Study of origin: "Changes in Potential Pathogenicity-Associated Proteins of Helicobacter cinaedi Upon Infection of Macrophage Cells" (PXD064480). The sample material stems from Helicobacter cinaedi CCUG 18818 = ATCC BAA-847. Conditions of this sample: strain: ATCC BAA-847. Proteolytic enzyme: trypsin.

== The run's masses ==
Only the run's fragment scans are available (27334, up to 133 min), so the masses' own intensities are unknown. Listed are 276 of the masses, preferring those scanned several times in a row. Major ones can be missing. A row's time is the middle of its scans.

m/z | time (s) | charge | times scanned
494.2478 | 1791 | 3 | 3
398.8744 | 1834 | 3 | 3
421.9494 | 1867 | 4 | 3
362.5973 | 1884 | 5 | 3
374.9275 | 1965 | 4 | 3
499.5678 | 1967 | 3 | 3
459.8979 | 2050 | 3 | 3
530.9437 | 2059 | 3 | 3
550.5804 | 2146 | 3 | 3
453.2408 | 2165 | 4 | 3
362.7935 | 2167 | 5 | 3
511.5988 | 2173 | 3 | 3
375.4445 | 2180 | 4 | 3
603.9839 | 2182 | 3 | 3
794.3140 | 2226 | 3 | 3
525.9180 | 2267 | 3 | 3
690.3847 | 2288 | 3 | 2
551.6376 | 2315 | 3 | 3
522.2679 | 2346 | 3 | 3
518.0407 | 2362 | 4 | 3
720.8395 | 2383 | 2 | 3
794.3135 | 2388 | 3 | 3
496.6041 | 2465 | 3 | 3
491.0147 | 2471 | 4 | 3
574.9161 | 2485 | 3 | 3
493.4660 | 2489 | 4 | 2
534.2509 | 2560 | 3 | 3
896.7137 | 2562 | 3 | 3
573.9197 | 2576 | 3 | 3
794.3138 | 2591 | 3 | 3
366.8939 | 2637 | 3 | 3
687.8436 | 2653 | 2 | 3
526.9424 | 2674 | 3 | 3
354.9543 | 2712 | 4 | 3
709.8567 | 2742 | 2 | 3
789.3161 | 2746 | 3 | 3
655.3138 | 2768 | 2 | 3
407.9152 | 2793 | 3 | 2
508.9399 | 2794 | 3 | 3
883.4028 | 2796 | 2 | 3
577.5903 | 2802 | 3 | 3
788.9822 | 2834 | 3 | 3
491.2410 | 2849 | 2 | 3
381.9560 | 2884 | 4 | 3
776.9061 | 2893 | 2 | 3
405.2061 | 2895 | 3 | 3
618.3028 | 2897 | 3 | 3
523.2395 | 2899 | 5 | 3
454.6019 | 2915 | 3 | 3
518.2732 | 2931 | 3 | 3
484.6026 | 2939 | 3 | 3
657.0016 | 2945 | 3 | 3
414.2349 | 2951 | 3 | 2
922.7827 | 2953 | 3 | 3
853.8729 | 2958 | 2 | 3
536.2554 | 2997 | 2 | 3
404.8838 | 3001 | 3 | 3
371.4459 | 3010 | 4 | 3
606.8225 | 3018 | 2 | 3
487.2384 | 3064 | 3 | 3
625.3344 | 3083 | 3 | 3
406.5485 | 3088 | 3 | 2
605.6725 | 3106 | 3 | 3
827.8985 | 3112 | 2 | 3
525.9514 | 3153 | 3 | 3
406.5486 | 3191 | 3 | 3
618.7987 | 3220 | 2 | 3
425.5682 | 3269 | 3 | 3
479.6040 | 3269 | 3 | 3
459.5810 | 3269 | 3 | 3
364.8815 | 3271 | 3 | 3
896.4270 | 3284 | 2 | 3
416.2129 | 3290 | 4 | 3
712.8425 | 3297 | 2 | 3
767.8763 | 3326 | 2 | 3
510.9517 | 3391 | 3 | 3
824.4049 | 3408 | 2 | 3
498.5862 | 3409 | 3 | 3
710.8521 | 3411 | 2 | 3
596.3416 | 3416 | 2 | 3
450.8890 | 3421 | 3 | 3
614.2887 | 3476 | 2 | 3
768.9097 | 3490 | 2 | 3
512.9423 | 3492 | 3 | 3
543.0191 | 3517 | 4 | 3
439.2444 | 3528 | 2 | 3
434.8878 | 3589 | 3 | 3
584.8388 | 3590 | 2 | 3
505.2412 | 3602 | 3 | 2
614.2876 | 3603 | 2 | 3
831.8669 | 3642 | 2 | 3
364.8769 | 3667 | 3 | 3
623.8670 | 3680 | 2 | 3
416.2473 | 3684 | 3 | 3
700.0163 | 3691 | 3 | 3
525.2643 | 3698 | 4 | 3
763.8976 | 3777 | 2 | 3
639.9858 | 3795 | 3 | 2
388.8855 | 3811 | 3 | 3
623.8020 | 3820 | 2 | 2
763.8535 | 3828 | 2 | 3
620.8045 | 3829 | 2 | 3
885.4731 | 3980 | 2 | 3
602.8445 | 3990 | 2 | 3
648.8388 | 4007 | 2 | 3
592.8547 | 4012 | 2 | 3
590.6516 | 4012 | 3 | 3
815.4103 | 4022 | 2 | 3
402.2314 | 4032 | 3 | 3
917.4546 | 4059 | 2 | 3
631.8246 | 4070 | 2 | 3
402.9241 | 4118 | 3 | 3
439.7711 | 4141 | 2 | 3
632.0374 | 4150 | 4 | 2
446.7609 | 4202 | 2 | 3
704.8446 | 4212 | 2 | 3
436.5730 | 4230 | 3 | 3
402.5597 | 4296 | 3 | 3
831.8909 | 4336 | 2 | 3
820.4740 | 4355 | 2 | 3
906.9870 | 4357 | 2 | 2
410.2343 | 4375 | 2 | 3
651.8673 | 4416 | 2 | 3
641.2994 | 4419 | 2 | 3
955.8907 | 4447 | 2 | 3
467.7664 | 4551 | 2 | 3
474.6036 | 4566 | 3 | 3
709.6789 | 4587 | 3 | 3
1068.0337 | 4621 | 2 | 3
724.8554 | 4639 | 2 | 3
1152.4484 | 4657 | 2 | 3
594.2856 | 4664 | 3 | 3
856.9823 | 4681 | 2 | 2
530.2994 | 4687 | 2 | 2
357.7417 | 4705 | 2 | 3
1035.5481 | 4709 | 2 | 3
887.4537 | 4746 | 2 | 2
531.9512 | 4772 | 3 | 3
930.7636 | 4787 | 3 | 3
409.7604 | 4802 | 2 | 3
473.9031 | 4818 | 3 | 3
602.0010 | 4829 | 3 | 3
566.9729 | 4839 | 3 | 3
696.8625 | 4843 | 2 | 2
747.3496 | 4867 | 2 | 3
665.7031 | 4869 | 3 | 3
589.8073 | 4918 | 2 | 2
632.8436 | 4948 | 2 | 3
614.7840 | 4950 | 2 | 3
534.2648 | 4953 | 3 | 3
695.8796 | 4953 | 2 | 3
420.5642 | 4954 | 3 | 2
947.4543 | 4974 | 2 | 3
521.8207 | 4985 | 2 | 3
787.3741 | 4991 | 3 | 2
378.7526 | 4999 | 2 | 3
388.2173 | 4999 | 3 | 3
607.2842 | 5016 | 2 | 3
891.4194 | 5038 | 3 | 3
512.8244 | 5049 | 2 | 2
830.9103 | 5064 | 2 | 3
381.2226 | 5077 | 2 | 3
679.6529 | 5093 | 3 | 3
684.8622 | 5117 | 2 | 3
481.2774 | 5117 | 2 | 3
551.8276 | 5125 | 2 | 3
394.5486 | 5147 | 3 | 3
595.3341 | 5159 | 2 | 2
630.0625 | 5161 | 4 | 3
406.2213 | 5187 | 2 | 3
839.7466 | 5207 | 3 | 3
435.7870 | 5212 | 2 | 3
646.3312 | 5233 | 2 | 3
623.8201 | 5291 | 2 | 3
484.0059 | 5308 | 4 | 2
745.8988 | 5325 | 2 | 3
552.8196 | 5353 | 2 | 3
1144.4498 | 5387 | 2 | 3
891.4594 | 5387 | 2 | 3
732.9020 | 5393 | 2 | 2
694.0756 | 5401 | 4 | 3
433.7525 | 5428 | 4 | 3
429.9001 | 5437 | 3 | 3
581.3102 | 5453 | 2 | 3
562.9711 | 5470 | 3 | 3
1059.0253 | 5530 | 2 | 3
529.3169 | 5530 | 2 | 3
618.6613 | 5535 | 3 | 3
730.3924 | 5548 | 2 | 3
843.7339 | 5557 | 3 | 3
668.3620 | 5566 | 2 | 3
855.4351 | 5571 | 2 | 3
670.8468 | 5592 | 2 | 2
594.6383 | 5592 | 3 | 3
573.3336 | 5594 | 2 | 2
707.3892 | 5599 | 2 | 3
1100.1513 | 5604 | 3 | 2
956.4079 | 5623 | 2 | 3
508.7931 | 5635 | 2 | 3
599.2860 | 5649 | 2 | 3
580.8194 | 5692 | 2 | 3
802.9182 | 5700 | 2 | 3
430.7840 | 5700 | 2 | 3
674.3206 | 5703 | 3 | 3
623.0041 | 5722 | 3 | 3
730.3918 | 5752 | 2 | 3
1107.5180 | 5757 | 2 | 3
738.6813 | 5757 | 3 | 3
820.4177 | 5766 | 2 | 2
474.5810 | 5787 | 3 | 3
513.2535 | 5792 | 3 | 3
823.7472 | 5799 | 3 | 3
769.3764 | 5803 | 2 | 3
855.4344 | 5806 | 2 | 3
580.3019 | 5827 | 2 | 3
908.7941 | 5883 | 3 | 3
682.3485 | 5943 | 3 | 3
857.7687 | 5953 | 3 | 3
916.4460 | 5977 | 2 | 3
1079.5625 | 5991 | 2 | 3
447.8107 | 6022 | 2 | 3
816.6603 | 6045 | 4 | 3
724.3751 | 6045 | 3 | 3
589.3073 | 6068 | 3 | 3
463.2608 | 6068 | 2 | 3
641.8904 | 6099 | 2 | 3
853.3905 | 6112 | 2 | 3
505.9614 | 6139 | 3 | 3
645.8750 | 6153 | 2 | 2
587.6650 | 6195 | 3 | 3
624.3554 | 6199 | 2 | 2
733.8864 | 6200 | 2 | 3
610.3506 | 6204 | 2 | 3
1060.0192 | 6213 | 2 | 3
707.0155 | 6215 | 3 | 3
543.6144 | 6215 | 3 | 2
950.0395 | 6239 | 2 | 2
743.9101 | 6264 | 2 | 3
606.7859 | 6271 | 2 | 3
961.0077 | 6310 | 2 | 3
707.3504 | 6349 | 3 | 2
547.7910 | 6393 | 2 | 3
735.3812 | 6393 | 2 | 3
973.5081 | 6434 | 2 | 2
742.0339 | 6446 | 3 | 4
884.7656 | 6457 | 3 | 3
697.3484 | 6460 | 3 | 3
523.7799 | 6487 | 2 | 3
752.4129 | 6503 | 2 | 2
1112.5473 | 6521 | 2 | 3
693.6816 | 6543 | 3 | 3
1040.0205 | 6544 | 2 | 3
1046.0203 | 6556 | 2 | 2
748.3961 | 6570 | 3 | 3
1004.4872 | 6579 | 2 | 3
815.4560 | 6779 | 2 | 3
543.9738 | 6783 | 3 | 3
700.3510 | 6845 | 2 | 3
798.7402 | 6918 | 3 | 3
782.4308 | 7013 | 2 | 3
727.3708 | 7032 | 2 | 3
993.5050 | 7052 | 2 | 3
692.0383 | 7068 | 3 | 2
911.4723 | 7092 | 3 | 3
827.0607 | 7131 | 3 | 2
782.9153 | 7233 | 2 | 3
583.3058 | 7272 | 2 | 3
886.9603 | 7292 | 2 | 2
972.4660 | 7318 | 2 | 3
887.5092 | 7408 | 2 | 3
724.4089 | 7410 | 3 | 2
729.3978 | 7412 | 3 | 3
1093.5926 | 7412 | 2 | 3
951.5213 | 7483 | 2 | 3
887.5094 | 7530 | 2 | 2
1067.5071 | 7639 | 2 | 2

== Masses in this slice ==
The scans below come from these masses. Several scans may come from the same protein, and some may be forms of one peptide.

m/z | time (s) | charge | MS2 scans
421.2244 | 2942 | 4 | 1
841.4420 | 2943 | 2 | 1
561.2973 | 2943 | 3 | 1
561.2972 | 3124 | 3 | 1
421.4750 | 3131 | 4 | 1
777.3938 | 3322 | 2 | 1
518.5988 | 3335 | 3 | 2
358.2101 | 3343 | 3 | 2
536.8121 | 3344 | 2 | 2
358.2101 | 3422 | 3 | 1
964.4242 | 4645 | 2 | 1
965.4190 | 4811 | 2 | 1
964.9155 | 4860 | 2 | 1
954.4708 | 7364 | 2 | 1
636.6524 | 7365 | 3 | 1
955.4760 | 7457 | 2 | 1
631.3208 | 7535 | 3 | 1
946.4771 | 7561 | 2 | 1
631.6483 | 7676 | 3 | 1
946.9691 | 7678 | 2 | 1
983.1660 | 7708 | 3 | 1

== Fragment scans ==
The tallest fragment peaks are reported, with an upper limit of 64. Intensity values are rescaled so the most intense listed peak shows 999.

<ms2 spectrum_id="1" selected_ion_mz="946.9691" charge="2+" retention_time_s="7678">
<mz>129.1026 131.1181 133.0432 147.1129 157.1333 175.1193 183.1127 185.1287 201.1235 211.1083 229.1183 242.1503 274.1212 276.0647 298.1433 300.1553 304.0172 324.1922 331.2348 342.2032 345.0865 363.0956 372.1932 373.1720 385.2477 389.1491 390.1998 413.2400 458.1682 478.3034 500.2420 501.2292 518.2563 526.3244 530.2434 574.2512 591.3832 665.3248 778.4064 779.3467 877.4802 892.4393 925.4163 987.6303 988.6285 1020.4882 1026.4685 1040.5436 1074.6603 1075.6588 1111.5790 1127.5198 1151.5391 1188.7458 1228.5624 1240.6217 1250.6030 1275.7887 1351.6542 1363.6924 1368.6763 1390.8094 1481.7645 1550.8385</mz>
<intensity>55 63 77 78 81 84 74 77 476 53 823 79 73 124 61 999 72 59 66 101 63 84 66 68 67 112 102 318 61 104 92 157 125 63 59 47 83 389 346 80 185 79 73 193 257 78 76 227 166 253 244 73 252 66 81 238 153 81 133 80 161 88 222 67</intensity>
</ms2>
Best hit: IN[+0.9840]ATELVMQIC[+57.0215]ELAMR (95%)
Source protein: Acyl-CoA dehydrogenase (HCBAA847_0506, A0AAI8QGJ6)
Peak assignments:
y1: 175.1193
y6: 779.3467
y7: 892.4393
y8: 1020.4882
y9: 1151.5391
y10: 1250.6030
y11: 1363.6924
b2: 229.1183
b3: 300.1553
b5: 530.2434
b2-H2O: 211.1083
a2: 201.1235
internal ELV-H2O: 324.1922
internal ELV: 342.2032
Imm-C(cam): 133.0432

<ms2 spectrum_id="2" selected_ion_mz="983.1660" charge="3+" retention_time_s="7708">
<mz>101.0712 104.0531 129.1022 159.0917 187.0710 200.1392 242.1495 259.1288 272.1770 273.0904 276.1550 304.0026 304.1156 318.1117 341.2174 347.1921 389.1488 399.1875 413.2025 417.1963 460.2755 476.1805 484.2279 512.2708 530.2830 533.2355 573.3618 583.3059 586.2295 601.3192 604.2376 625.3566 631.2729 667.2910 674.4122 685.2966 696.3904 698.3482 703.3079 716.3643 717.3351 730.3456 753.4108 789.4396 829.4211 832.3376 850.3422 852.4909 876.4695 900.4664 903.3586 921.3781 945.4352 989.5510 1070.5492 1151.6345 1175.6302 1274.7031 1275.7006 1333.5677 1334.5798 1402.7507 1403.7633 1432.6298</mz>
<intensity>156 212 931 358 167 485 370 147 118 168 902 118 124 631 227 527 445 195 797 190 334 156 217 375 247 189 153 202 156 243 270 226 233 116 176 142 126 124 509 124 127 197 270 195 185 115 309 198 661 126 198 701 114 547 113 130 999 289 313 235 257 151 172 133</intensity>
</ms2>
Best hit: DAMASQVM[+15.9949]APSLDVLQVWLSDTLLAKE (99%)
Source protein: Acyl-CoA dehydrogenase (HCBAA847_0506, A0AAI8QGJ6)
Peak assignments:
y2: 276.1550
y3: 347.1921
y4: 460.2755
y5: 573.3618
y6: 674.4122
y7: 789.4396
y8: 876.4695
y9: 989.5510
y10: 1175.6302
y11: 1274.7031
y12: 1402.7507
b2: 187.0710
b3: 318.1117
b4: 389.1488
b5: 476.1805
b6: 604.2376
b7: 703.3079
b8: 850.3422
b9: 921.3781
b13: 1333.5677
y2-NH3: 259.1288
b6-H2O: 586.2295
b7-H2O: 685.2966
b8-H2O: 832.3376
internal AK: 200.1392
internal LQ: 242.1495
internal SDT: 304.1156
internal VLQ: 341.2174
internal PSLD: 413.2025
internal LSDT: 417.1963
internal PSLDV: 512.2708
internal PSLDVL: 625.3566
Imm-Q: 101.0712
Imm-M: 104.0531
Imm-W: 159.0917
y11 isotope: 1275.7006
b13 isotope: 1334.5798
y12 isotope: 1403.7633

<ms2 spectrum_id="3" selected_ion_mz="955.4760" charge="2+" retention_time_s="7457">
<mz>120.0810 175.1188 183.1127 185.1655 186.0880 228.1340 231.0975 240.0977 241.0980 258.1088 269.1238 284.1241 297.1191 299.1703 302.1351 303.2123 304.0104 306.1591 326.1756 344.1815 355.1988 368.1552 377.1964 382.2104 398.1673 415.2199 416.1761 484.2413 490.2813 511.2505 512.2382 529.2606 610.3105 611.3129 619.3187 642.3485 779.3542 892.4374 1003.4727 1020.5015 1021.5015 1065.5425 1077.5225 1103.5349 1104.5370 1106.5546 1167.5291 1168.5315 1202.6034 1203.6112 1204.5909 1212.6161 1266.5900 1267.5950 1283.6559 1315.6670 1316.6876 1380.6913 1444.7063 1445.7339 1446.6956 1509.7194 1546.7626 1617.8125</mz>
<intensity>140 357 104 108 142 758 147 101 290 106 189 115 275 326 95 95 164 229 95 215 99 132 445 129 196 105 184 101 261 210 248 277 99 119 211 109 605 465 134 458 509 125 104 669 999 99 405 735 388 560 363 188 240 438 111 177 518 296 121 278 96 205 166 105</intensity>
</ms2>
Best hit: INATELVM[+15.9949]QIC[+57.0215]ELAMR with an M+2 precursor (99%)
Source protein: Acyl-CoA dehydrogenase (HCBAA847_0506, A0AAI8QGJ6)
Peak assignments:
y1: 175.1188
y2: 306.1591
y3: 377.1964
y4: 490.2813
y5: 619.3187
y6: 779.3542
y7: 892.4374
y8: 1020.5015
y9: 1167.5291
y10: 1266.5900
b2: 228.1340
b3: 299.1703
b5: 529.2606
b6: 642.3485
y8-NH3: 1003.4727
y9-CH4SO: 1103.5349
y10-CH4SO: 1202.6034
b4-H2O: 382.2104
b5-H2O: 511.2505
b5-NH3: 512.2382
internal ATE-H2O: 284.1241
internal ATE: 302.1351
internal TEL: 344.1815
internal ATEL: 415.2199
internal NATE: 416.1761
y8 isotope: 1021.5015
y9-CH4SO isotope: 1104.5370
y9 isotope: 1168.5315
y10-CH4SO isotope: 1203.6112
y10 isotope: 1267.5950

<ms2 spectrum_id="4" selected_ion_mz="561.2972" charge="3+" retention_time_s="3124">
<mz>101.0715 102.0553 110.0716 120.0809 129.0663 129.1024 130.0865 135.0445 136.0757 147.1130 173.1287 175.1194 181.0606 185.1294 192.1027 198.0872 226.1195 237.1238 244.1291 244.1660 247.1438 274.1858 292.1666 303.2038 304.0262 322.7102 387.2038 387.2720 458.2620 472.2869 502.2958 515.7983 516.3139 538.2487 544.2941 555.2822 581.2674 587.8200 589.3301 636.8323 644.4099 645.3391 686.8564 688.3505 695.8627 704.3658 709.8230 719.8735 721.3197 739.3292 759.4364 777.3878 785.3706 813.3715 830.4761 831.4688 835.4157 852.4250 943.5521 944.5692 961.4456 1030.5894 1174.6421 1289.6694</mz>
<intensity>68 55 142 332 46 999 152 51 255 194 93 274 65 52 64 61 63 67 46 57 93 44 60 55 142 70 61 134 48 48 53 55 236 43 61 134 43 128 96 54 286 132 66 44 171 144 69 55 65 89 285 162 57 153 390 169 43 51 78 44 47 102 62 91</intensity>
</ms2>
Best hit: KYTDGSSLADKELVR (99%)
Source protein: Acyl-CoA dehydrogenase (HCBAA847_0506, A0AAI8QGJ6)
Peak assignments:
y1: 175.1194
y2: 274.1858
y3: 387.2720
y4: 516.3139
y5: 644.4099
y5^2: 322.7102
y6: 759.4364
y7: 830.4761
y8: 943.5521
y8^2: 472.2869
y9: 1030.5894
y9^2: 515.7983
y11: 1174.6421
y11^2: 587.8200
y12: 1289.6694
y12^2: 645.3391
y13^2: 695.8627
y14^2: 777.3878
b2: 292.1666
b7: 739.3292
y12-NH3^2: 636.8323
y13-H2O^2: 686.8564
b7-H2O: 721.3197
internal LA: 185.1294
internal DK: 244.1291
Imm-E: 102.0553
Imm-Y: 136.0757

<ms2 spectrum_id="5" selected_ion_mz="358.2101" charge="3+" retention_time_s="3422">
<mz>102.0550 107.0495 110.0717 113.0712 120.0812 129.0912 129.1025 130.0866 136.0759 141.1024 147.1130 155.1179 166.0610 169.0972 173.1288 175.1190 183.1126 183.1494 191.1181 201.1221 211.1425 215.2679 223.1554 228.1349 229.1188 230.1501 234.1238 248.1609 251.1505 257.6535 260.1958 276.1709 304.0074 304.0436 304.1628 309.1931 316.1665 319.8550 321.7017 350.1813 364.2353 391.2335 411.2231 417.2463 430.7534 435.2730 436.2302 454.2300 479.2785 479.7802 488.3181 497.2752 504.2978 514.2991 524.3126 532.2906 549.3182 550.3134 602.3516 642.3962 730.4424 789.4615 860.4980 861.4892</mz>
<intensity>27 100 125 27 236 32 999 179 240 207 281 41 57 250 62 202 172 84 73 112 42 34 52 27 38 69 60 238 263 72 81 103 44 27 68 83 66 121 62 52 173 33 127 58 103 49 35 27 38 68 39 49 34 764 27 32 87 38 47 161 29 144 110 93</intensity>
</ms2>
Best hit: IHIANLYTK (99%)
Source protein: Acyl-CoA dehydrogenase (HCBAA847_0506, A0AAI8QGJ6)
Peak assignments:
y1: 147.1130
y2: 248.1609
y3: 411.2231
y4: 524.3126
b2: 251.1505
b3: 364.2353
b4: 435.2730
b5: 549.3182
y1-H2O: 129.1025
y1-NH3: 130.0866
y2-H2O: 230.1501
b5-NH3: 532.2906
a2: 223.1554
internal HIAN: 436.2302
Imm-H: 110.0717
Imm-Y: 136.0759

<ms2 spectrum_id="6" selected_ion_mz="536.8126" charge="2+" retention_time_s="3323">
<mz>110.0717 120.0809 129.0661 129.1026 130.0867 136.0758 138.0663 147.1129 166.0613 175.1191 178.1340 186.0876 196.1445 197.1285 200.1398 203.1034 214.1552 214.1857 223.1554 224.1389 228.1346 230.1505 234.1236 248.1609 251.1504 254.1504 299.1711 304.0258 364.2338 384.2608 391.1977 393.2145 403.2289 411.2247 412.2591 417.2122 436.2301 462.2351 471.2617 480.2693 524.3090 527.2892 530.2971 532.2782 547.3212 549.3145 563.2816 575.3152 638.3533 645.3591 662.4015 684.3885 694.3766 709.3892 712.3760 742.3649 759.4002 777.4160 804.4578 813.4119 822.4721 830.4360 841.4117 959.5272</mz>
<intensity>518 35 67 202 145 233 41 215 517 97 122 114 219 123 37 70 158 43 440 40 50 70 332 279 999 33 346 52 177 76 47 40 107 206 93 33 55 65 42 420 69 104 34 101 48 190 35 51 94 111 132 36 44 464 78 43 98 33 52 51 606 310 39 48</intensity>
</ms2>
The same neutral mass as scan 5, at another charge, but 2 min earlier. The peaks in common include scan 5's b2, b3, b5, y1, y2, y3 and y4.
Best hit: IHIANLYTK (99%)
Source protein: Acyl-CoA dehydrogenase (HCBAA847_0506, A0AAI8QGJ6)
Peak assignments:
y1: 147.1129
y2: 248.1609
y3: 411.2247
y4: 524.3090
y5: 638.3533
y6: 709.3892
y7: 822.4721
y8: 959.5272
y8^2: 480.2693
b2: 251.1504
b3: 364.2338
b5: 549.3145
b6: 662.4015
y1-H2O: 129.1026
y1-NH3: 130.0867
y2-H2O: 230.1505
y3-H2O: 393.2145
y7-H2O: 804.4578
y7-NH3^2: 403.2289
y8-H2O^2: 471.2617
a2: 223.1554
internal AN: 186.0876
internal NL-CO: 200.1398
internal NL: 228.1346
internal IAN: 299.1711
internal NLY: 391.1977
internal IANL: 412.2591
internal HIAN: 436.2301
internal ANLY: 462.2351
Imm-H: 110.0717
Imm-Y: 136.0758

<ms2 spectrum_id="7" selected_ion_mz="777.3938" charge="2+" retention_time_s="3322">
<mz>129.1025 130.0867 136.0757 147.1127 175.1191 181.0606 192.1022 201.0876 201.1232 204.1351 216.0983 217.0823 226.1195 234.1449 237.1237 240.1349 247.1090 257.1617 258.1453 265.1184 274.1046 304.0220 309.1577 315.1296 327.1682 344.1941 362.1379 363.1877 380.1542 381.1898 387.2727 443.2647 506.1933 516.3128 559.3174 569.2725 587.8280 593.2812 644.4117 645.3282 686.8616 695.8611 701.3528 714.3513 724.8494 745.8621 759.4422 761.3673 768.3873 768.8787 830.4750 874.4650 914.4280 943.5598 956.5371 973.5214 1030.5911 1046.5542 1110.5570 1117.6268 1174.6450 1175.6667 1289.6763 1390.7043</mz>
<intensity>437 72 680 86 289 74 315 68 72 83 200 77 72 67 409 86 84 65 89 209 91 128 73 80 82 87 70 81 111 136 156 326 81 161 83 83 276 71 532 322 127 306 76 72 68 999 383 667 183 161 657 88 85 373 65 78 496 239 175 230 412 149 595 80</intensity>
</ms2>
Against scan 4, the neutral mass is about 128.10 Da lighter. Recurring here: that scan's y7, y8, y9, y11, y11^2, y12, y12^2 and y13^2.
Best hit: YTDGSSLADKELVR (99%)
Source protein: Acyl-CoA dehydrogenase (HCBAA847_0506, A0AAI8QGJ6)
Peak assignments:
y1: 175.1191
y3: 387.2727
y4: 516.3128
y5: 644.4117
y6: 759.4422
y7: 830.4750
y8: 943.5598
y9: 1030.5911
y10: 1117.6268
y10^2: 559.3174
y11: 1174.6450
y11^2: 587.8280
y12: 1289.6763
y12^2: 645.3282
y13: 1390.7043
y13^2: 695.8611
b2: 265.1184
y2-NH3: 257.1617
y13-H2O^2: 686.8616
b2-H2O: 247.1090
b3-H2O: 362.1379
b5-H2O: 506.1933
a2: 237.1237
parent-H2O^2: 768.3873
parent-NH3^2: 768.8787
internal SL: 201.1232
internal TD: 217.0823
internal KE-H2O: 240.1349
internal KE: 258.1453
internal TDG: 274.1046
Imm-Y: 136.0757
Looks chimeric with: AENKDLQDEQGEVIPATESEK (3+), giving y1 147.1127, b2 201.0876, b3 315.1296, y3 363.1877, y5 593.2812, y7 761.3673, b8 914.4280, y9 973.5214

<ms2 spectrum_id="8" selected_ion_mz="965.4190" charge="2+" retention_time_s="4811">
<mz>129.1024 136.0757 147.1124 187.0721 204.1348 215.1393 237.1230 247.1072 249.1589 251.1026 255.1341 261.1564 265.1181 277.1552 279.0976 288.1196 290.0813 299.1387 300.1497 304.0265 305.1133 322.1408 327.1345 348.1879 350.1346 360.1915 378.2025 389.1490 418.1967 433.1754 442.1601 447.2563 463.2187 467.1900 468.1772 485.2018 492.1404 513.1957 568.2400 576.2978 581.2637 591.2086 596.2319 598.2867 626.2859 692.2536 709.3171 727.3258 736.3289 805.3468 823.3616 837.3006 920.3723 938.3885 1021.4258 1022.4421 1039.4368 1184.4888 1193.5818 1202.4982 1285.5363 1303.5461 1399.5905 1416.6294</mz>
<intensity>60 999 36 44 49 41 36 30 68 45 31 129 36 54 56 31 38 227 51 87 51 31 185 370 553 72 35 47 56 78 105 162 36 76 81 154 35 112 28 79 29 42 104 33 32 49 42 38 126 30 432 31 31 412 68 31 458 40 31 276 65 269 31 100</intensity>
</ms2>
Best hit: ADYYLTYTN[+0.9840]SC[+57.0215]EVSGGK with an M+1 precursor (90%)
Source protein: Acyl-CoA dehydrogenase (HCBAA847_0506, A0AAI8QGJ6)
Peak assignments:
y1: 147.1124
y2: 204.1348
y3: 261.1564
y4: 348.1879
y5: 447.2563
y6: 576.2978
y7: 736.3289
y8: 823.3616
y9: 938.3885
y10: 1039.4368
y11: 1202.4982
y12: 1303.5461
y13: 1416.6294
b2: 187.0721
b3: 350.1346
b4: 513.1957
b5: 626.2859
b6: 727.3258
y1-H2O: 129.1024
y8-H2O: 805.3468
y9-H2O: 920.3723
y10-H2O: 1021.4258
y11-H2O: 1184.4888
y12-H2O: 1285.5363
b6-H2O: 709.3171
a3: 322.1408
a4: 485.2018
a5: 598.2867
internal LT: 215.1393
internal TY-CO: 237.1230
internal TY-H2O: 247.1072
internal YL-CO: 249.1589
internal DY-CO: 251.1026
internal TY: 265.1181
internal YL: 277.1552
internal DY: 279.0976
internal C[+57.0215]E: 290.0813
internal YY-CO: 299.1387
internal YY: 327.1345
internal YLT-H2O: 360.1915
internal YLT: 378.2025
internal C[+57.0215]EV: 389.1490
internal DYY: 442.1601
internal N[+0.9840]SC[+57.0215]E: 492.1404
Imm-Y: 136.0757

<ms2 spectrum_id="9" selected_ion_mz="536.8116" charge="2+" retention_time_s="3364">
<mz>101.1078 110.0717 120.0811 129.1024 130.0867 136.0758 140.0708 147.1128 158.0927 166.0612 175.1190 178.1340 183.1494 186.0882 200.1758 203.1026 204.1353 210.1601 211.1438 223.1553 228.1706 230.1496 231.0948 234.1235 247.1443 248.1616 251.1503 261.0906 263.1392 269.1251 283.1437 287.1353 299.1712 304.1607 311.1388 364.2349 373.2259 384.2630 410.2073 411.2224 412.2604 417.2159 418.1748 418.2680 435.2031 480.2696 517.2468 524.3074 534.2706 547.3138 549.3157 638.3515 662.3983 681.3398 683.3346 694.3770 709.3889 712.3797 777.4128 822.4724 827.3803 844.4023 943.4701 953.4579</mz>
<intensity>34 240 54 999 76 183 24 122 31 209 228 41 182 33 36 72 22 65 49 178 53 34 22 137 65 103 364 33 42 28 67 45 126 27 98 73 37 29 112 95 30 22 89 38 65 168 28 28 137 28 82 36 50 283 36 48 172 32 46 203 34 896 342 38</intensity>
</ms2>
Same neutral mass as scan 5, at another charge. The peaks in common include scan 5's b2, b3, b5, y1, y2, y3 and y4.
Best hit: IHIANLYTK (99%)
Source protein: Acyl-CoA dehydrogenase (HCBAA847_0506, A0AAI8QGJ6)
Peak assignments:
y1: 147.1128
y2: 248.1616
y3: 411.2224
y4: 524.3074
y5: 638.3515
y6: 709.3889
y7: 822.4724
y8^2: 480.2696
b2: 251.1503
b3: 364.2349
b5: 549.3157
b6: 662.3983
y1-H2O: 129.1024
y1-NH3: 130.0867
y2-H2O: 230.1496
a2: 223.1553
internal IAN: 299.1712
Imm-K: 101.1078
Imm-H: 110.0717
Imm-Y: 136.0758
Looks chimeric with: KVYFVMER (2+), giving y1 175.1190, b2 228.1706, y2 304.1607, y3 435.2031, y4 534.2706, y5 681.3398, y6 844.4023, y7 943.4701

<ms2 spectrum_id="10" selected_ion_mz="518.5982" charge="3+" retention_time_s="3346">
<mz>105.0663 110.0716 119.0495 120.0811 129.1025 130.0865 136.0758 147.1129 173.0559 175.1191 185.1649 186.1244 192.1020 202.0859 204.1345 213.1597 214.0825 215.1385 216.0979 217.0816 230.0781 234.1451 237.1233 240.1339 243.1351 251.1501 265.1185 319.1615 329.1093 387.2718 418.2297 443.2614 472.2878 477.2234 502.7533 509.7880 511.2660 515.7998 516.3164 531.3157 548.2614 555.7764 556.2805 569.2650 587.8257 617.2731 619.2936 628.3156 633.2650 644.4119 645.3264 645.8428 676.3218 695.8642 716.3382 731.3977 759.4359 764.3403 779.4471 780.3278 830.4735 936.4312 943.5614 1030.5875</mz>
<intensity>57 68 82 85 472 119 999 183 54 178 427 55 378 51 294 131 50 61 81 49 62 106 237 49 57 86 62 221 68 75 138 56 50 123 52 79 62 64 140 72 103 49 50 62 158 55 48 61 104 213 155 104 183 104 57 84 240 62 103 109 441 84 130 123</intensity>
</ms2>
The same neutral mass as scan 7, in a different charge state and at about the same time. Shared peaks include scan 7's y4, y5, y6, y7, y8, y9, y11^2 and y13^2.
Best hit: YTDGSSLADKELVR (99%)
Source protein: Acyl-CoA dehydrogenase (HCBAA847_0506, A0AAI8QGJ6)
Peak assignments:
y1: 175.1191
y3: 387.2718
y4: 516.3164
y5: 644.4119
y6: 759.4359
y7: 830.4735
y8: 943.5614
y8^2: 472.2878
y9: 1030.5875
y9^2: 515.7998
y11^2: 587.8257
y13^2: 695.8642
b2: 265.1185
a2: 237.1233
Imm-Y: 136.0758
Looks chimeric with: VM[+15.9949]RDDFVGAAGMNR (3+), giving y4 477.2234, y5 548.2614, b5 633.2650, y7 676.3218, b8 936.4312

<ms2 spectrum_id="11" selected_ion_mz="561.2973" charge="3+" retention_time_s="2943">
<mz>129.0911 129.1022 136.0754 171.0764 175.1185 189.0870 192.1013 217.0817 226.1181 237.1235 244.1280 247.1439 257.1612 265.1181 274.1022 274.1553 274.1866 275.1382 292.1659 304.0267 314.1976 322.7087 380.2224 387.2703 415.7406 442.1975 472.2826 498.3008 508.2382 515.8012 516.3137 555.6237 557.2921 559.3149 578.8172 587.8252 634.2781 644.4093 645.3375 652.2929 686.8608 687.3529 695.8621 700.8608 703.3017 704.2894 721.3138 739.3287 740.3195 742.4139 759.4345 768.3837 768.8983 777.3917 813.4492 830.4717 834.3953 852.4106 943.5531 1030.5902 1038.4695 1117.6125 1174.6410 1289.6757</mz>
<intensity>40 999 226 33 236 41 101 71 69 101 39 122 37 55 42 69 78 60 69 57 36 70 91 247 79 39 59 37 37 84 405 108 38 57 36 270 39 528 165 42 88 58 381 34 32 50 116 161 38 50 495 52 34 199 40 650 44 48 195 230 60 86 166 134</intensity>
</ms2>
The same precursor as scan 4, but 3 min earlier. The peaks in common include that scan's y9, y9^2, y11, y11^2, y12, y12^2, y13^2 and y14^2.
Best hit: KYTDGSSLADKELVR (99%)
Source protein: Acyl-CoA dehydrogenase (HCBAA847_0506, A0AAI8QGJ6)
Peak assignments:
y1: 175.1185
y2: 274.1866
y3: 387.2703
y4: 516.3137
y5: 644.4093
y5^2: 322.7087
y6: 759.4345
y6^2: 380.2224
y7: 830.4717
y7^2: 415.7406
y8: 943.5531
y8^2: 472.2826
y9: 1030.5902
y9^2: 515.8012
y10: 1117.6125
y10^2: 559.3149
y11: 1174.6410
y11^2: 587.8252
y12: 1289.6757
y12^2: 645.3375
y13^2: 695.8621
y14^2: 777.3917
b2: 292.1659
b4: 508.2382
b6: 652.2929
b7: 739.3287
b8: 852.4106
b10: 1038.4695
y2-NH3: 257.1612
y4-H2O: 498.3008
y5-NH3^2: 314.1976
y6-NH3: 742.4139
y7-NH3: 813.4492
y11-H2O^2: 578.8172
y13-H2O^2: 686.8608
y13-NH3^2: 687.3529
y14-H2O^2: 768.3837
b2-H2O: 274.1553
b2-NH3: 275.1382
b6-H2O: 634.2781
b7-H2O: 721.3138
b8-H2O: 834.3953
parent-NH3^3: 555.6237
internal TD-CO: 189.0870
internal TD: 217.0817
internal YT-CO: 237.1235
internal DK: 244.1280
internal YT: 265.1181
internal TDG: 274.1022
Imm-Y: 136.0754

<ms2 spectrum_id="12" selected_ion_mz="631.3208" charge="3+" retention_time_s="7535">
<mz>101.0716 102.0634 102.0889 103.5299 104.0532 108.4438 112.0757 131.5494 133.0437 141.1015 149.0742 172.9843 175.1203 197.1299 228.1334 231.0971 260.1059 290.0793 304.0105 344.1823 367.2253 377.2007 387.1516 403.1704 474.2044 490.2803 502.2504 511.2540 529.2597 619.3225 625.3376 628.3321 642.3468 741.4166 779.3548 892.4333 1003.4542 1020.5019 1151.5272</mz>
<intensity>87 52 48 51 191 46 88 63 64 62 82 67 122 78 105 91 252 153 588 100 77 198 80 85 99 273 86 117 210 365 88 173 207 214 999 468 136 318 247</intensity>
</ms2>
Compared with scan 1, this peptide measures about 0.98 Da lighter. Shared peaks include scan 1's y1, y6, y7, y8 and y9. Shifted by that mass: that scan's b2 to 228.1334, b5 to 529.2597.
Best hit: INATELVMQIC[+57.0215]ELAMR (99%)
Source protein: Acyl-CoA dehydrogenase (HCBAA847_0506, A0AAI8QGJ6)
Peak assignments:
y1: 175.1203
y3: 377.2007
y4: 490.2803
y5: 619.3225
y6: 779.3548
y7: 892.4333
y8: 1020.5019
y9: 1151.5272
b2: 228.1334
b5: 529.2597
b6: 642.3468
b7: 741.4166
y8-NH3: 1003.4542
b5-H2O: 511.2540
internal TE: 231.0971
internal MQ: 260.1059
internal C[+57.0215]E: 290.0793
internal TEL: 344.1823
internal C[+57.0215]ELA: 474.2044
Imm-Q: 101.0716
Imm-M: 104.0532
Imm-C(cam): 133.0437

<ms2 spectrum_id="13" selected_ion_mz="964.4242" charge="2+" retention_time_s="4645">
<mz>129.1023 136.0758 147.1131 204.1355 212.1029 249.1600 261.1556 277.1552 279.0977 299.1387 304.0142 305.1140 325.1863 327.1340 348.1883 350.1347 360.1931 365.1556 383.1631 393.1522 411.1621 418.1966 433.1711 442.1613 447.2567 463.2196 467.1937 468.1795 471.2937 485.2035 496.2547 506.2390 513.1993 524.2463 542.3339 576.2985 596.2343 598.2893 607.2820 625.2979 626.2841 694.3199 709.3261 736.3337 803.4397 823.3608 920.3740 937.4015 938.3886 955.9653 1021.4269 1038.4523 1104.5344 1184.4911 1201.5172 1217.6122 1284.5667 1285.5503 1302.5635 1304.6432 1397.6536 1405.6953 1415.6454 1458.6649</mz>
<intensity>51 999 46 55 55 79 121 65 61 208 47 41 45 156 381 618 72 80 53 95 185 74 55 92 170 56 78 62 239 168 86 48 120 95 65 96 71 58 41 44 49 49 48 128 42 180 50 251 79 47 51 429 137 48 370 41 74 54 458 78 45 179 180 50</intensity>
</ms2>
Best hit: ADYYLTYTNSC[+57.0215]EVSGGK (99%)
Source protein: Acyl-CoA dehydrogenase (HCBAA847_0506, A0AAI8QGJ6)
Peak assignments:
y1: 147.1131
y2: 204.1355
y3: 261.1556
y4: 348.1883
y5: 447.2567
y6: 576.2985
y7: 736.3337
y8: 823.3608
y9: 937.4015
y10: 1038.4523
y11: 1201.5172
y12: 1302.5635
y13: 1415.6454
b3: 350.1347
b4: 513.1993
b5: 626.2841
y1-H2O: 129.1023
y9-NH3: 920.3740
y10-NH3: 1021.4269
y11-NH3: 1184.4911
b6-H2O: 709.3261
a4: 485.2035
a5: 598.2893
internal YL-CO: 249.1600
internal YL: 277.1552
internal DY: 279.0977
internal YY-CO: 299.1387
internal YY: 327.1340
internal DYY: 442.1613
Imm-Y: 136.0758
Looks chimeric with: ESGHITSIGDEGGFAPNLK (2+), giving b4 411.1621, y4 471.2937, b5 524.2463, y5 542.3339, b6 625.2979, y8 803.4397, y11 1104.5344, y12 1217.6122, y13 1304.6432, y14 1405.6953

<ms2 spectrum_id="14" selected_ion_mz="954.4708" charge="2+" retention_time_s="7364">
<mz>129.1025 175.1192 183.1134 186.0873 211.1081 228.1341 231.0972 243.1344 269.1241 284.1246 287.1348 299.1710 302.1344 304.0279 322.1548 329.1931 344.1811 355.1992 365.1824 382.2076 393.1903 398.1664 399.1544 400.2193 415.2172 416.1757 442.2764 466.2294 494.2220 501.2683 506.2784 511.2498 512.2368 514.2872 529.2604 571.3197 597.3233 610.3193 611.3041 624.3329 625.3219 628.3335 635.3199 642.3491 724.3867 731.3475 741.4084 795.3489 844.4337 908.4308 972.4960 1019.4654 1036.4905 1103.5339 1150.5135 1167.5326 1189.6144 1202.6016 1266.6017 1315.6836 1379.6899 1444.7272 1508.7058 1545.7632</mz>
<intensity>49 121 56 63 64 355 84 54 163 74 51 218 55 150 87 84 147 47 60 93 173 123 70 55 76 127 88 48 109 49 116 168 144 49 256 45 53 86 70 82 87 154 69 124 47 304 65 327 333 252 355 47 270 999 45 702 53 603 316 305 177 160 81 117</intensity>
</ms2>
Against scan 12, this peptide measures about 15.99 Da heavier. The peaks in common include that scan's b2, b5, b6, b7 and y1. Moved by the same mass: that scan's y3 to 393.1903, y4 to 506.2784, y5 to 635.3199, y6 to 795.3489, y7 to 908.4308.
Best hit: INATELVMQIC[+57.0215]ELAM[+15.9949]R (99%)
Source protein: Acyl-CoA dehydrogenase (HCBAA847_0506, A0AAI8QGJ6)
Peak assignments:
y1: 175.1192
y2: 322.1548
y3: 393.1903
y4: 506.2784
y5: 635.3199
y6: 795.3489
y7: 908.4308
y8: 1036.4905
y9: 1167.5326
y10: 1266.6017
y11: 1379.6899
b2: 228.1341
b3: 299.1710
b4: 400.2193
b5: 529.2604
b6: 642.3491
b7: 741.4084
y3-CH4SO: 329.1931
y4-CH4SO: 442.2764
y5-CH4SO: 571.3197
y6-CH4SO: 731.3475
y7-CH4SO: 844.4337
y8-CH4SO: 972.4960
y8-NH3: 1019.4654
y9-CH4SO: 1103.5339
y9-NH3: 1150.5135
y10-CH4SO: 1202.6016
y11-CH4SO: 1315.6836
y12-CH4SO: 1444.7272
b2-NH3: 211.1081
b4-H2O: 382.2076
b5-H2O: 511.2498
b5-NH3: 512.2368
b6-H2O: 624.3329
b6-NH3: 625.3219
b7-NH3: 724.3867
a5: 501.2683
internal NA: 186.0873
internal TE: 231.0972
internal EL: 243.1344
internal NAT-H2O: 269.1241
internal ATE-H2O: 284.1246
internal NAT: 287.1348
internal ATE: 302.1344
internal TEL: 344.1811
internal ATEL: 415.2172
internal NATE: 416.1757

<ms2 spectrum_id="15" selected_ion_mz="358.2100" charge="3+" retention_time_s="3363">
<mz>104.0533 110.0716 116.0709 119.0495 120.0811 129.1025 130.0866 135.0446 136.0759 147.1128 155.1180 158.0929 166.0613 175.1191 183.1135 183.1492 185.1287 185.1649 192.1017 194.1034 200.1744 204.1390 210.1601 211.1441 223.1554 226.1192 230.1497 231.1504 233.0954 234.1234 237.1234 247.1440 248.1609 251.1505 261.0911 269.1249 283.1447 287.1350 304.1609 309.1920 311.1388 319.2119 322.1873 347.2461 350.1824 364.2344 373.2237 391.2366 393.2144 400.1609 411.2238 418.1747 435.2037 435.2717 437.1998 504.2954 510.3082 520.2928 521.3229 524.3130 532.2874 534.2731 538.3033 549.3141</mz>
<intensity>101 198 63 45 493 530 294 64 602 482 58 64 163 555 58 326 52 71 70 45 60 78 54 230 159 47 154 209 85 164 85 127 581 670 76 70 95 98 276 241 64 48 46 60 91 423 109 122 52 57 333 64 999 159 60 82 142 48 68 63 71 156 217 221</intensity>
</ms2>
The same precursor as scan 5. The peaks in common include scan 5's b2, b3, b4, b5, y1, y2, y3 and y4.
Best hit: IHIANLYTK (99%)
Source protein: Acyl-CoA dehydrogenase (HCBAA847_0506, A0AAI8QGJ6)
Peak assignments:
y1: 147.1128
y2: 248.1609
y3: 411.2238
y4: 524.3130
b2: 251.1505
b3: 364.2344
b4: 435.2717
b5: 549.3141
y1-H2O: 129.1025
y1-NH3: 130.0866
y2-H2O: 230.1497
y2-NH3^2: 116.0709
y3-H2O: 393.2144
b5-NH3: 532.2874
a2: 223.1554
a5: 521.3229
internal HIA: 322.1873
Imm-H: 110.0716
Imm-Y: 136.0759
Looks chimeric with: KVYFVMER (3+), giving y1 175.1191, y2 304.1609, b3 391.2366, y3 435.2037, y4 534.2731, b4 538.3033

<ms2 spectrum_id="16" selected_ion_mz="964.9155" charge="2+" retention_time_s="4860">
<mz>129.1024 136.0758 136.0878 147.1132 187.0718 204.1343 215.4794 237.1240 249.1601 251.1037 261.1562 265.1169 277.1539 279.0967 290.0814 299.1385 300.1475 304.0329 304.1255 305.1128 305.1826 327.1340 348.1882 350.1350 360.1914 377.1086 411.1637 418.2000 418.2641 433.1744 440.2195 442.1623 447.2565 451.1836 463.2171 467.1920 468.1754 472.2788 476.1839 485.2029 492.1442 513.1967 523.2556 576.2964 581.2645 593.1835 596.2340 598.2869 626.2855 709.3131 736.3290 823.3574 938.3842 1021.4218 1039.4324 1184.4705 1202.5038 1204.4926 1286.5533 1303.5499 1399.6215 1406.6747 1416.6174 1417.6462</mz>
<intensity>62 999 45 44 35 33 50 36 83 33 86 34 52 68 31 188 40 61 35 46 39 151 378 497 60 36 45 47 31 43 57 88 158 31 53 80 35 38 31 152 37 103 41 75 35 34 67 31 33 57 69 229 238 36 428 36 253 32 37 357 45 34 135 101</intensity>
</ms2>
Compared with scan 13, this peptide measures about 0.98 Da heavier. Shared peaks include scan 13's y1, y2, y3, y4, y5, y6, y7 and y8. Moved by the same mass: scan 13's y9 to 938.3842, y10 to 1039.4324, y11 to 1202.5038, y12 to 1303.5499, y13 to 1416.6174.
Best hit: ADYYLTYTN[+0.9840]SC[+57.0215]EVSGGK (99%)
Source protein: Acyl-CoA dehydrogenase (HCBAA847_0506, A0AAI8QGJ6)
Peak assignments:
y1: 147.1132
y2: 204.1343
y3: 261.1562
y4: 348.1882
y5: 447.2565
y6: 576.2964
y7: 736.3290
y8: 823.3574
y9: 938.3842
y10: 1039.4324
y11: 1202.5038
y12: 1303.5499
y13: 1416.6174
b2: 187.0718
b3: 350.1350
b4: 513.1967
b5: 626.2855
y1-H2O: 129.1024
y10-H2O: 1021.4218
y13-NH3: 1399.6215
b6-H2O: 709.3131
a4: 485.2029
a5: 598.2869
internal TY-CO: 237.1240
internal YL-CO: 249.1601
internal DY-CO: 251.1037
internal TY: 265.1169
internal YL: 277.1539
internal DY: 279.0967
internal C[+57.0215]E: 290.0814
internal YY-CO: 299.1385
internal YY: 327.1340
internal YYL: 440.2195
internal DYY: 442.1623
internal SC[+57.0215]EV: 476.1839
Imm-Y: 136.0758

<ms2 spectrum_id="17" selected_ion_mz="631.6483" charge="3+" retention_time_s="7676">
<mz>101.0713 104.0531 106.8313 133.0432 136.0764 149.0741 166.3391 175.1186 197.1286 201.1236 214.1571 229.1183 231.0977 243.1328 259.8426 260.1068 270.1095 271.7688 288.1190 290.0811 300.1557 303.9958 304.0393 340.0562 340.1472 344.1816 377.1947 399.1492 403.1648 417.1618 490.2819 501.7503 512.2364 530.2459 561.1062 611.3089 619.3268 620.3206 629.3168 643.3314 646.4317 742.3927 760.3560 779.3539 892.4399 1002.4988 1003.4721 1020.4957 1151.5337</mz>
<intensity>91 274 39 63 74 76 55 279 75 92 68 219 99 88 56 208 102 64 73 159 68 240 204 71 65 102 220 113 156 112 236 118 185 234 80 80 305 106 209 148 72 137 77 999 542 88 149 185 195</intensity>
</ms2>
Same neutral mass as scan 1, in a different charge state and at about the same time. Recurring here: that scan's b2, b3, b5, y1, y6, y7, y8 and y9.
Best hit: IN[+0.9840]ATELVMQIC[+57.0215]ELAMR (98%)
Source protein: Acyl-CoA dehydrogenase (HCBAA847_0506, A0AAI8QGJ6)
Peak assignments:
y1: 175.1186
y3: 377.1947
y4: 490.2819
y5: 619.3268
y6: 779.3539
y7: 892.4399
y8: 1020.4957
y9: 1151.5337
b2: 229.1183
b3: 300.1557
b5: 530.2459
b6: 643.3314
b7: 742.3927
y8-H2O: 1002.4988
y8-NH3: 1003.4721
y8-H2O^2: 501.7503
b5-H2O: 512.2364
a2: 201.1236
internal TE: 231.0977
internal EL: 243.1328
internal MQ: 260.1068
internal N[+0.9840]AT-H2O: 270.1095
internal N[+0.9840]AT: 288.1190
internal C[+57.0215]E: 290.0811
internal TEL: 344.1816
internal IC[+57.0215]E: 403.1648
internal N[+0.9840]ATE: 417.1618
Imm-Q: 101.0713
Imm-M: 104.0531
Imm-C(cam): 133.0432

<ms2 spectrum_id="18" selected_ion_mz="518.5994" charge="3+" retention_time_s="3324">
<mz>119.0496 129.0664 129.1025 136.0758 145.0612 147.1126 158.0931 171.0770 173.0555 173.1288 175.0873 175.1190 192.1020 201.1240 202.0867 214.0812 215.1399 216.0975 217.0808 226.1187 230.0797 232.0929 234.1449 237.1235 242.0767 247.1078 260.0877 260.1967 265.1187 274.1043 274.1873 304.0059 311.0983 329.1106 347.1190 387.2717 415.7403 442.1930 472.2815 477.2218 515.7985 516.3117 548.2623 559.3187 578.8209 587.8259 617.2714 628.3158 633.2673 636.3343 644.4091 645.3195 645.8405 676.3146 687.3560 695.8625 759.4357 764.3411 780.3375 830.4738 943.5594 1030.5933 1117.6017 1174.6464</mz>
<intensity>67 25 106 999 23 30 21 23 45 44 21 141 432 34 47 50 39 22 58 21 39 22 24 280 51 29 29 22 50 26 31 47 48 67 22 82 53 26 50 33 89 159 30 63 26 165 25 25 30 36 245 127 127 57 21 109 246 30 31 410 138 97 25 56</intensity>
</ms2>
Same neutral mass as scan 7, in a different charge state and at about the same time. Recurring here: that scan's y6, y7, y8, y9, y10^2, y11, y11^2 and y13^2.
Best hit: YTDGSSLADKELVR (99%)
Source protein: Acyl-CoA dehydrogenase (HCBAA847_0506, A0AAI8QGJ6)
Peak assignments:
y1: 175.1190
y2: 274.1873
y3: 387.2717
y4: 516.3117
y5: 644.4091
y6: 759.4357
y7: 830.4738
y7^2: 415.7403
y8: 943.5594
y8^2: 472.2815
y9: 1030.5933
y9^2: 515.7985
y10^2: 559.3187
y11: 1174.6464
y11^2: 587.8259
y13^2: 695.8625
b2: 265.1187
y1-NH3: 158.0931
y11-H2O^2: 578.8209
y12-H2O^2: 636.3343
y13-NH3^2: 687.3560
b2-H2O: 247.1078
a2: 237.1235
internal GS: 145.0612
internal DG: 173.0555
internal SL-CO: 173.1288
internal SL: 201.1240
internal GSS-H2O: 214.0812
internal TD: 217.0808
internal GSS: 232.0929
internal DGS-H2O: 242.0767
internal DGS: 260.0877
internal TDG: 274.1043
internal DGSS: 347.1190
Imm-Y: 136.0758
Looks chimeric with: VM[+15.9949]RDDFVGAAGMNR (3+), giving y4 477.2218, y5 548.2623, b5 633.2673, b6 780.3375

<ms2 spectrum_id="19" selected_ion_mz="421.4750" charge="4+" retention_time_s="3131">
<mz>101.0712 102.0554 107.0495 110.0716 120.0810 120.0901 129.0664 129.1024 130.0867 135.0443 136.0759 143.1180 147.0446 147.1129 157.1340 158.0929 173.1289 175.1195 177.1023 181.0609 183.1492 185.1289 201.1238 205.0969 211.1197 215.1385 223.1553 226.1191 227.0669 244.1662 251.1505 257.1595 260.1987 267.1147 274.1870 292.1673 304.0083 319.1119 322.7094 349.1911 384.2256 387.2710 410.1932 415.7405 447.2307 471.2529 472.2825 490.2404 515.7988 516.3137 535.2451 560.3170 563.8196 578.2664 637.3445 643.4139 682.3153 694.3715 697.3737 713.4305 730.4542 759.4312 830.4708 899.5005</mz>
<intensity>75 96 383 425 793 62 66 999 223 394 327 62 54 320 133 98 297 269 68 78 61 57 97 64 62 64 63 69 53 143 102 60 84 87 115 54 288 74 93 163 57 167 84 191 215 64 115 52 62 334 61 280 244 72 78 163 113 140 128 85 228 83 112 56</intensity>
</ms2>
Best hit: KYTDGSSLADKELVR with an M+1 precursor (99%)
Source protein: Acyl-CoA dehydrogenase (HCBAA847_0506, A0AAI8QGJ6)
Peak assignments:
y1: 175.1195
y2: 274.1870
y3: 387.2710
y4: 516.3137
y5^2: 322.7094
y6: 759.4312
y7: 830.4708
y7^2: 415.7405
y8^2: 472.2825
y9^2: 515.7988
b2: 292.1673
y1-NH3: 158.0929
y2-NH3: 257.1595
Imm-E: 102.0554
Imm-Y: 136.0759

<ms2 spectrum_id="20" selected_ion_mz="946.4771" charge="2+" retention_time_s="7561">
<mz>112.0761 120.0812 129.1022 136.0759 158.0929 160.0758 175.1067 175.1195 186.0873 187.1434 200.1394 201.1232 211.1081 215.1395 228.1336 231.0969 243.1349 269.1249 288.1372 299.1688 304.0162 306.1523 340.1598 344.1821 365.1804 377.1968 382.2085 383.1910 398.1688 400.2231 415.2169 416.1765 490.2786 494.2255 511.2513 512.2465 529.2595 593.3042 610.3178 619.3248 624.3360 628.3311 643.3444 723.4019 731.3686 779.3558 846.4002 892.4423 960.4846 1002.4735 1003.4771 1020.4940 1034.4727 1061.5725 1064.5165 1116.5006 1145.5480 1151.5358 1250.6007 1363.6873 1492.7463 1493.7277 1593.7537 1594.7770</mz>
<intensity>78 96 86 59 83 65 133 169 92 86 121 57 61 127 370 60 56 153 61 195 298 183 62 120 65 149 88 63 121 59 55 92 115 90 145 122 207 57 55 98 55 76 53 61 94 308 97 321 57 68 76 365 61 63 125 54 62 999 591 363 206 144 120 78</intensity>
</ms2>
The same neutral mass as scan 12, at another charge and at about the same time. Shared peaks include scan 12's y1, y3, y4, y5, y6, y7, y8 and y9.
Best hit: INATELVMQIC[+57.0215]ELAMR (99%)
Source protein: Acyl-CoA dehydrogenase (HCBAA847_0506, A0AAI8QGJ6)
Peak assignments:
y1: 175.1195
y3: 377.1968
y4: 490.2786
y5: 619.3248
y6: 779.3558
y7: 892.4423
y8: 1020.4940
y9: 1151.5358
y10: 1250.6007
y11: 1363.6873
y12: 1492.7463
y13: 1593.7537
b2: 228.1336
b3: 299.1688
b4: 400.2231
b5: 529.2595
y1-NH3: 158.0929
y8-H2O: 1002.4735
y8-NH3: 1003.4771
b2-NH3: 211.1081
b4-H2O: 382.2085
b4-NH3: 383.1910
b5-H2O: 511.2513
b6-H2O: 624.3360
b7-H2O: 723.4019
a2: 200.1394
internal NA: 186.0873
internal EL-CO: 215.1395
internal TE: 231.0969
internal EL: 243.1349
internal TEL: 344.1821
internal ATEL: 415.2169
internal NATE: 416.1765

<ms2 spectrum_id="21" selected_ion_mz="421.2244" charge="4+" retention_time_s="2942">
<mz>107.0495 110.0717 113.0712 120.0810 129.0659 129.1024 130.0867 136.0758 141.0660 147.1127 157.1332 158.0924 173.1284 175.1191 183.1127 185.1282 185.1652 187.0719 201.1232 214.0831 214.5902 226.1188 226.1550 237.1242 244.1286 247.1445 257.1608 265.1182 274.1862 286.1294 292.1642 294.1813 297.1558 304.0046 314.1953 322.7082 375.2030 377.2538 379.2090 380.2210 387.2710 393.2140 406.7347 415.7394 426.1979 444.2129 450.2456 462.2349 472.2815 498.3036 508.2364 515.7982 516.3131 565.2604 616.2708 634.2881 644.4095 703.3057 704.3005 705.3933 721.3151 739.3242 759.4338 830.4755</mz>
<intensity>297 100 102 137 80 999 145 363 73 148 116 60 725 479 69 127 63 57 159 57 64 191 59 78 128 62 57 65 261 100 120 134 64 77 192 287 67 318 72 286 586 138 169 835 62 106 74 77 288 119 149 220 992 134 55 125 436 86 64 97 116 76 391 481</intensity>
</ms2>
Same neutral mass as scan 4, in a different charge state, but 3 min earlier. Recurring here: that scan's y3, y4, y5, y5^2, y6, y7, y8^2 and y9^2.
Best hit: KYTDGSSLADKELVR (99%)
Source protein: Acyl-CoA dehydrogenase (HCBAA847_0506, A0AAI8QGJ6)
Peak assignments:
y1: 175.1191
y2: 274.1862
y3: 387.2710
y4: 516.3131
y5: 644.4095
y5^2: 322.7082
y6: 759.4338
y6^2: 380.2210
y7: 830.4755
y7^2: 415.7394
y8^2: 472.2815
y9^2: 515.7982
b2: 292.1642
b3: 393.2140
b4: 508.2364
b5: 565.2604
b7: 739.3242
y1-NH3: 158.0924
y2-NH3: 257.1608
y4-H2O: 498.3036
y5-NH3^2: 314.1953
y7-H2O^2: 406.7347
b3-H2O: 375.2030
b6-H2O: 634.2881
b7-H2O: 721.3151
internal LA-CO: 157.1332
internal SL-CO: 173.1284
internal SL-H2O: 183.1127
internal LA: 185.1282
internal AD: 187.0719
internal SL: 201.1232
internal YT-CO: 237.1242
internal DK: 244.1286
internal YT: 265.1182
Imm-Y: 136.0758

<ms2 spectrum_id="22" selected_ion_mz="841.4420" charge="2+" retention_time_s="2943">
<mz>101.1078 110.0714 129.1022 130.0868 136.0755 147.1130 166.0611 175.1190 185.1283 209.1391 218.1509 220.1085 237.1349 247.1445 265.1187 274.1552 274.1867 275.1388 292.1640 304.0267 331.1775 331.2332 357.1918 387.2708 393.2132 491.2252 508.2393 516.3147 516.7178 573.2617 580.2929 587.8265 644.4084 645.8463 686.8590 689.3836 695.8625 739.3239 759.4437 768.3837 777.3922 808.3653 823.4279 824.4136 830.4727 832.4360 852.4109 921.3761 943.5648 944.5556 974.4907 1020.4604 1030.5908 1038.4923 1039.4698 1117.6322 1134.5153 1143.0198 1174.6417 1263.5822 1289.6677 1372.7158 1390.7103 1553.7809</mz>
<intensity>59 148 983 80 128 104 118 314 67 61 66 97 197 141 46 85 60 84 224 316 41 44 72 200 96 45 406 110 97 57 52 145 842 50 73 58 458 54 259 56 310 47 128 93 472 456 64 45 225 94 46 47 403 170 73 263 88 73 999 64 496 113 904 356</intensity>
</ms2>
The same neutral mass as scan 4, in a different charge state, but 3 min earlier. Recurring here: that scan's y7, y8, y9, y11, y11^2, y12, y13^2 and y14^2.
Best hit: KYTDGSSLADKELVR (99%)
Source protein: Acyl-CoA dehydrogenase (HCBAA847_0506, A0AAI8QGJ6)
Peak assignments:
y1: 175.1190
y2: 274.1867
y3: 387.2708
y4: 516.3147
y5: 644.4084
y6: 759.4437
y7: 830.4727
y8: 943.5648
y9: 1030.5908
y10: 1117.6322
y11: 1174.6417
y11^2: 587.8265
y12: 1289.6677
y13: 1390.7103
y13^2: 695.8625
y14: 1553.7809
y14^2: 777.3922
b2: 292.1640
b3: 393.2132
b4: 508.2393
b7: 739.3239
b8: 852.4109
y13-H2O: 1372.7158
y13-H2O^2: 686.8590
y14-H2O^2: 768.3837
b2-H2O: 274.1552
b2-NH3: 275.1388
b10-H2O: 1020.4604
a1: 101.1078
a8: 824.4136
parent-H2O^2: 832.4360
internal LA: 185.1283
internal YT: 265.1187
Imm-Y: 136.0755

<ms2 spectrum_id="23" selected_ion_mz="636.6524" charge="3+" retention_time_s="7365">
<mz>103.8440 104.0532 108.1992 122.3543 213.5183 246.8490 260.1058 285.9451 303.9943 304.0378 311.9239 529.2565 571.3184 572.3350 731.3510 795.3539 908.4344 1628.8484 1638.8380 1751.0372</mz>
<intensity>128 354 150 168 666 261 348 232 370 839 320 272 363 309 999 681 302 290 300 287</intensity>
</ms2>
The same neutral mass as scan 14, in a different charge state and at about the same time. Recurring here: scan 14's b5, y6 and y7.
Best hit: INATELVMQIC[+57.0215]ELAM[+15.9949]R (60%)
Source protein: Acyl-CoA dehydrogenase (HCBAA847_0506, A0AAI8QGJ6), if the peptide is right
Peak assignments:
y6: 795.3539
y7: 908.4344
b5: 529.2565
y5-CH4SO: 571.3184
y6-CH4SO: 731.3510
Imm-M: 104.0532

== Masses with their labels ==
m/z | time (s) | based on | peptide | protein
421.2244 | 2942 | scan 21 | KYTDGSSLADKELVR | Acyl-CoA dehydrogenase (A0AAI8QGJ6)
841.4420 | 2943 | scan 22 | KYTDGSSLADKELVR | Acyl-CoA dehydrogenase (A0AAI8QGJ6)
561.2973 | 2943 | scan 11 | KYTDGSSLADKELVR | Acyl-CoA dehydrogenase (A0AAI8QGJ6)
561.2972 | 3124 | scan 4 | KYTDGSSLADKELVR | Acyl-CoA dehydrogenase (A0AAI8QGJ6)
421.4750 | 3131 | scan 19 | KYTDGSSLADKELVR with an M+1 precursor | Acyl-CoA dehydrogenase (A0AAI8QGJ6)
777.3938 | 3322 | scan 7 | YTDGSSLADKELVR | Acyl-CoA dehydrogenase (A0AAI8QGJ6)
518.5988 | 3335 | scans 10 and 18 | YTDGSSLADKELVR | Acyl-CoA dehydrogenase (A0AAI8QGJ6)
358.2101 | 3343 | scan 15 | IHIANLYTK | Acyl-CoA dehydrogenase (A0AAI8QGJ6)
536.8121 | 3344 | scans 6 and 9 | IHIANLYTK | Acyl-CoA dehydrogenase (A0AAI8QGJ6)
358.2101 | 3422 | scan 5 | IHIANLYTK | Acyl-CoA dehydrogenase (A0AAI8QGJ6)
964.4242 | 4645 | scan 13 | ADYYLTYTNSC[+57.0215]EVSGGK | Acyl-CoA dehydrogenase (A0AAI8QGJ6)
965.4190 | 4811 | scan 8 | ADYYLTYTN[+0.9840]SC[+57.0215]EVSGGK with an M+1 precursor | Acyl-CoA dehydrogenase (A0AAI8QGJ6)
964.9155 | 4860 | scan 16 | ADYYLTYTN[+0.9840]SC[+57.0215]EVSGGK | Acyl-CoA dehydrogenase (A0AAI8QGJ6)
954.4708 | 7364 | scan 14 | INATELVMQIC[+57.0215]ELAM[+15.9949]R | Acyl-CoA dehydrogenase (A0AAI8QGJ6)
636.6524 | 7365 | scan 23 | INATELVMQIC[+57.0215]ELAM[+15.9949]R (uncertain) | Acyl-CoA dehydrogenase (A0AAI8QGJ6), if the peptide is right
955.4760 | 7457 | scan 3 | INATELVM[+15.9949]QIC[+57.0215]ELAMR with an M+2 precursor | Acyl-CoA dehydrogenase (A0AAI8QGJ6)
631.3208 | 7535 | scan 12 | INATELVMQIC[+57.0215]ELAMR | Acyl-CoA dehydrogenase (A0AAI8QGJ6)
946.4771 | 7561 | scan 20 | INATELVMQIC[+57.0215]ELAMR | Acyl-CoA dehydrogenase (A0AAI8QGJ6)
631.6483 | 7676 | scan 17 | IN[+0.9840]ATELVMQIC[+57.0215]ELAMR | Acyl-CoA dehydrogenase (A0AAI8QGJ6)
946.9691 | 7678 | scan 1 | IN[+0.9840]ATELVMQIC[+57.0215]ELAMR | Acyl-CoA dehydrogenase (A0AAI8QGJ6)
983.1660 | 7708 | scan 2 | DAMASQVM[+15.9949]APSLDVLQVWLSDTLLAKE | Acyl-CoA dehydrogenase (A0AAI8QGJ6)

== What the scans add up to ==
- Scans 1, 2, 3, 4, 5, 6, 7, 8, 9, 10, 11, 12, 13, 14, 15, 16, 17, 18, 19, 20, 21 and 22: 6 peptides of Acyl-CoA dehydrogenase (HCBAA847_0506, A0AAI8QGJ6). These scans cover residues 157-173, 263-286, 317-332 and 351-377 of its 377 residues. Scan 23 may belong here too.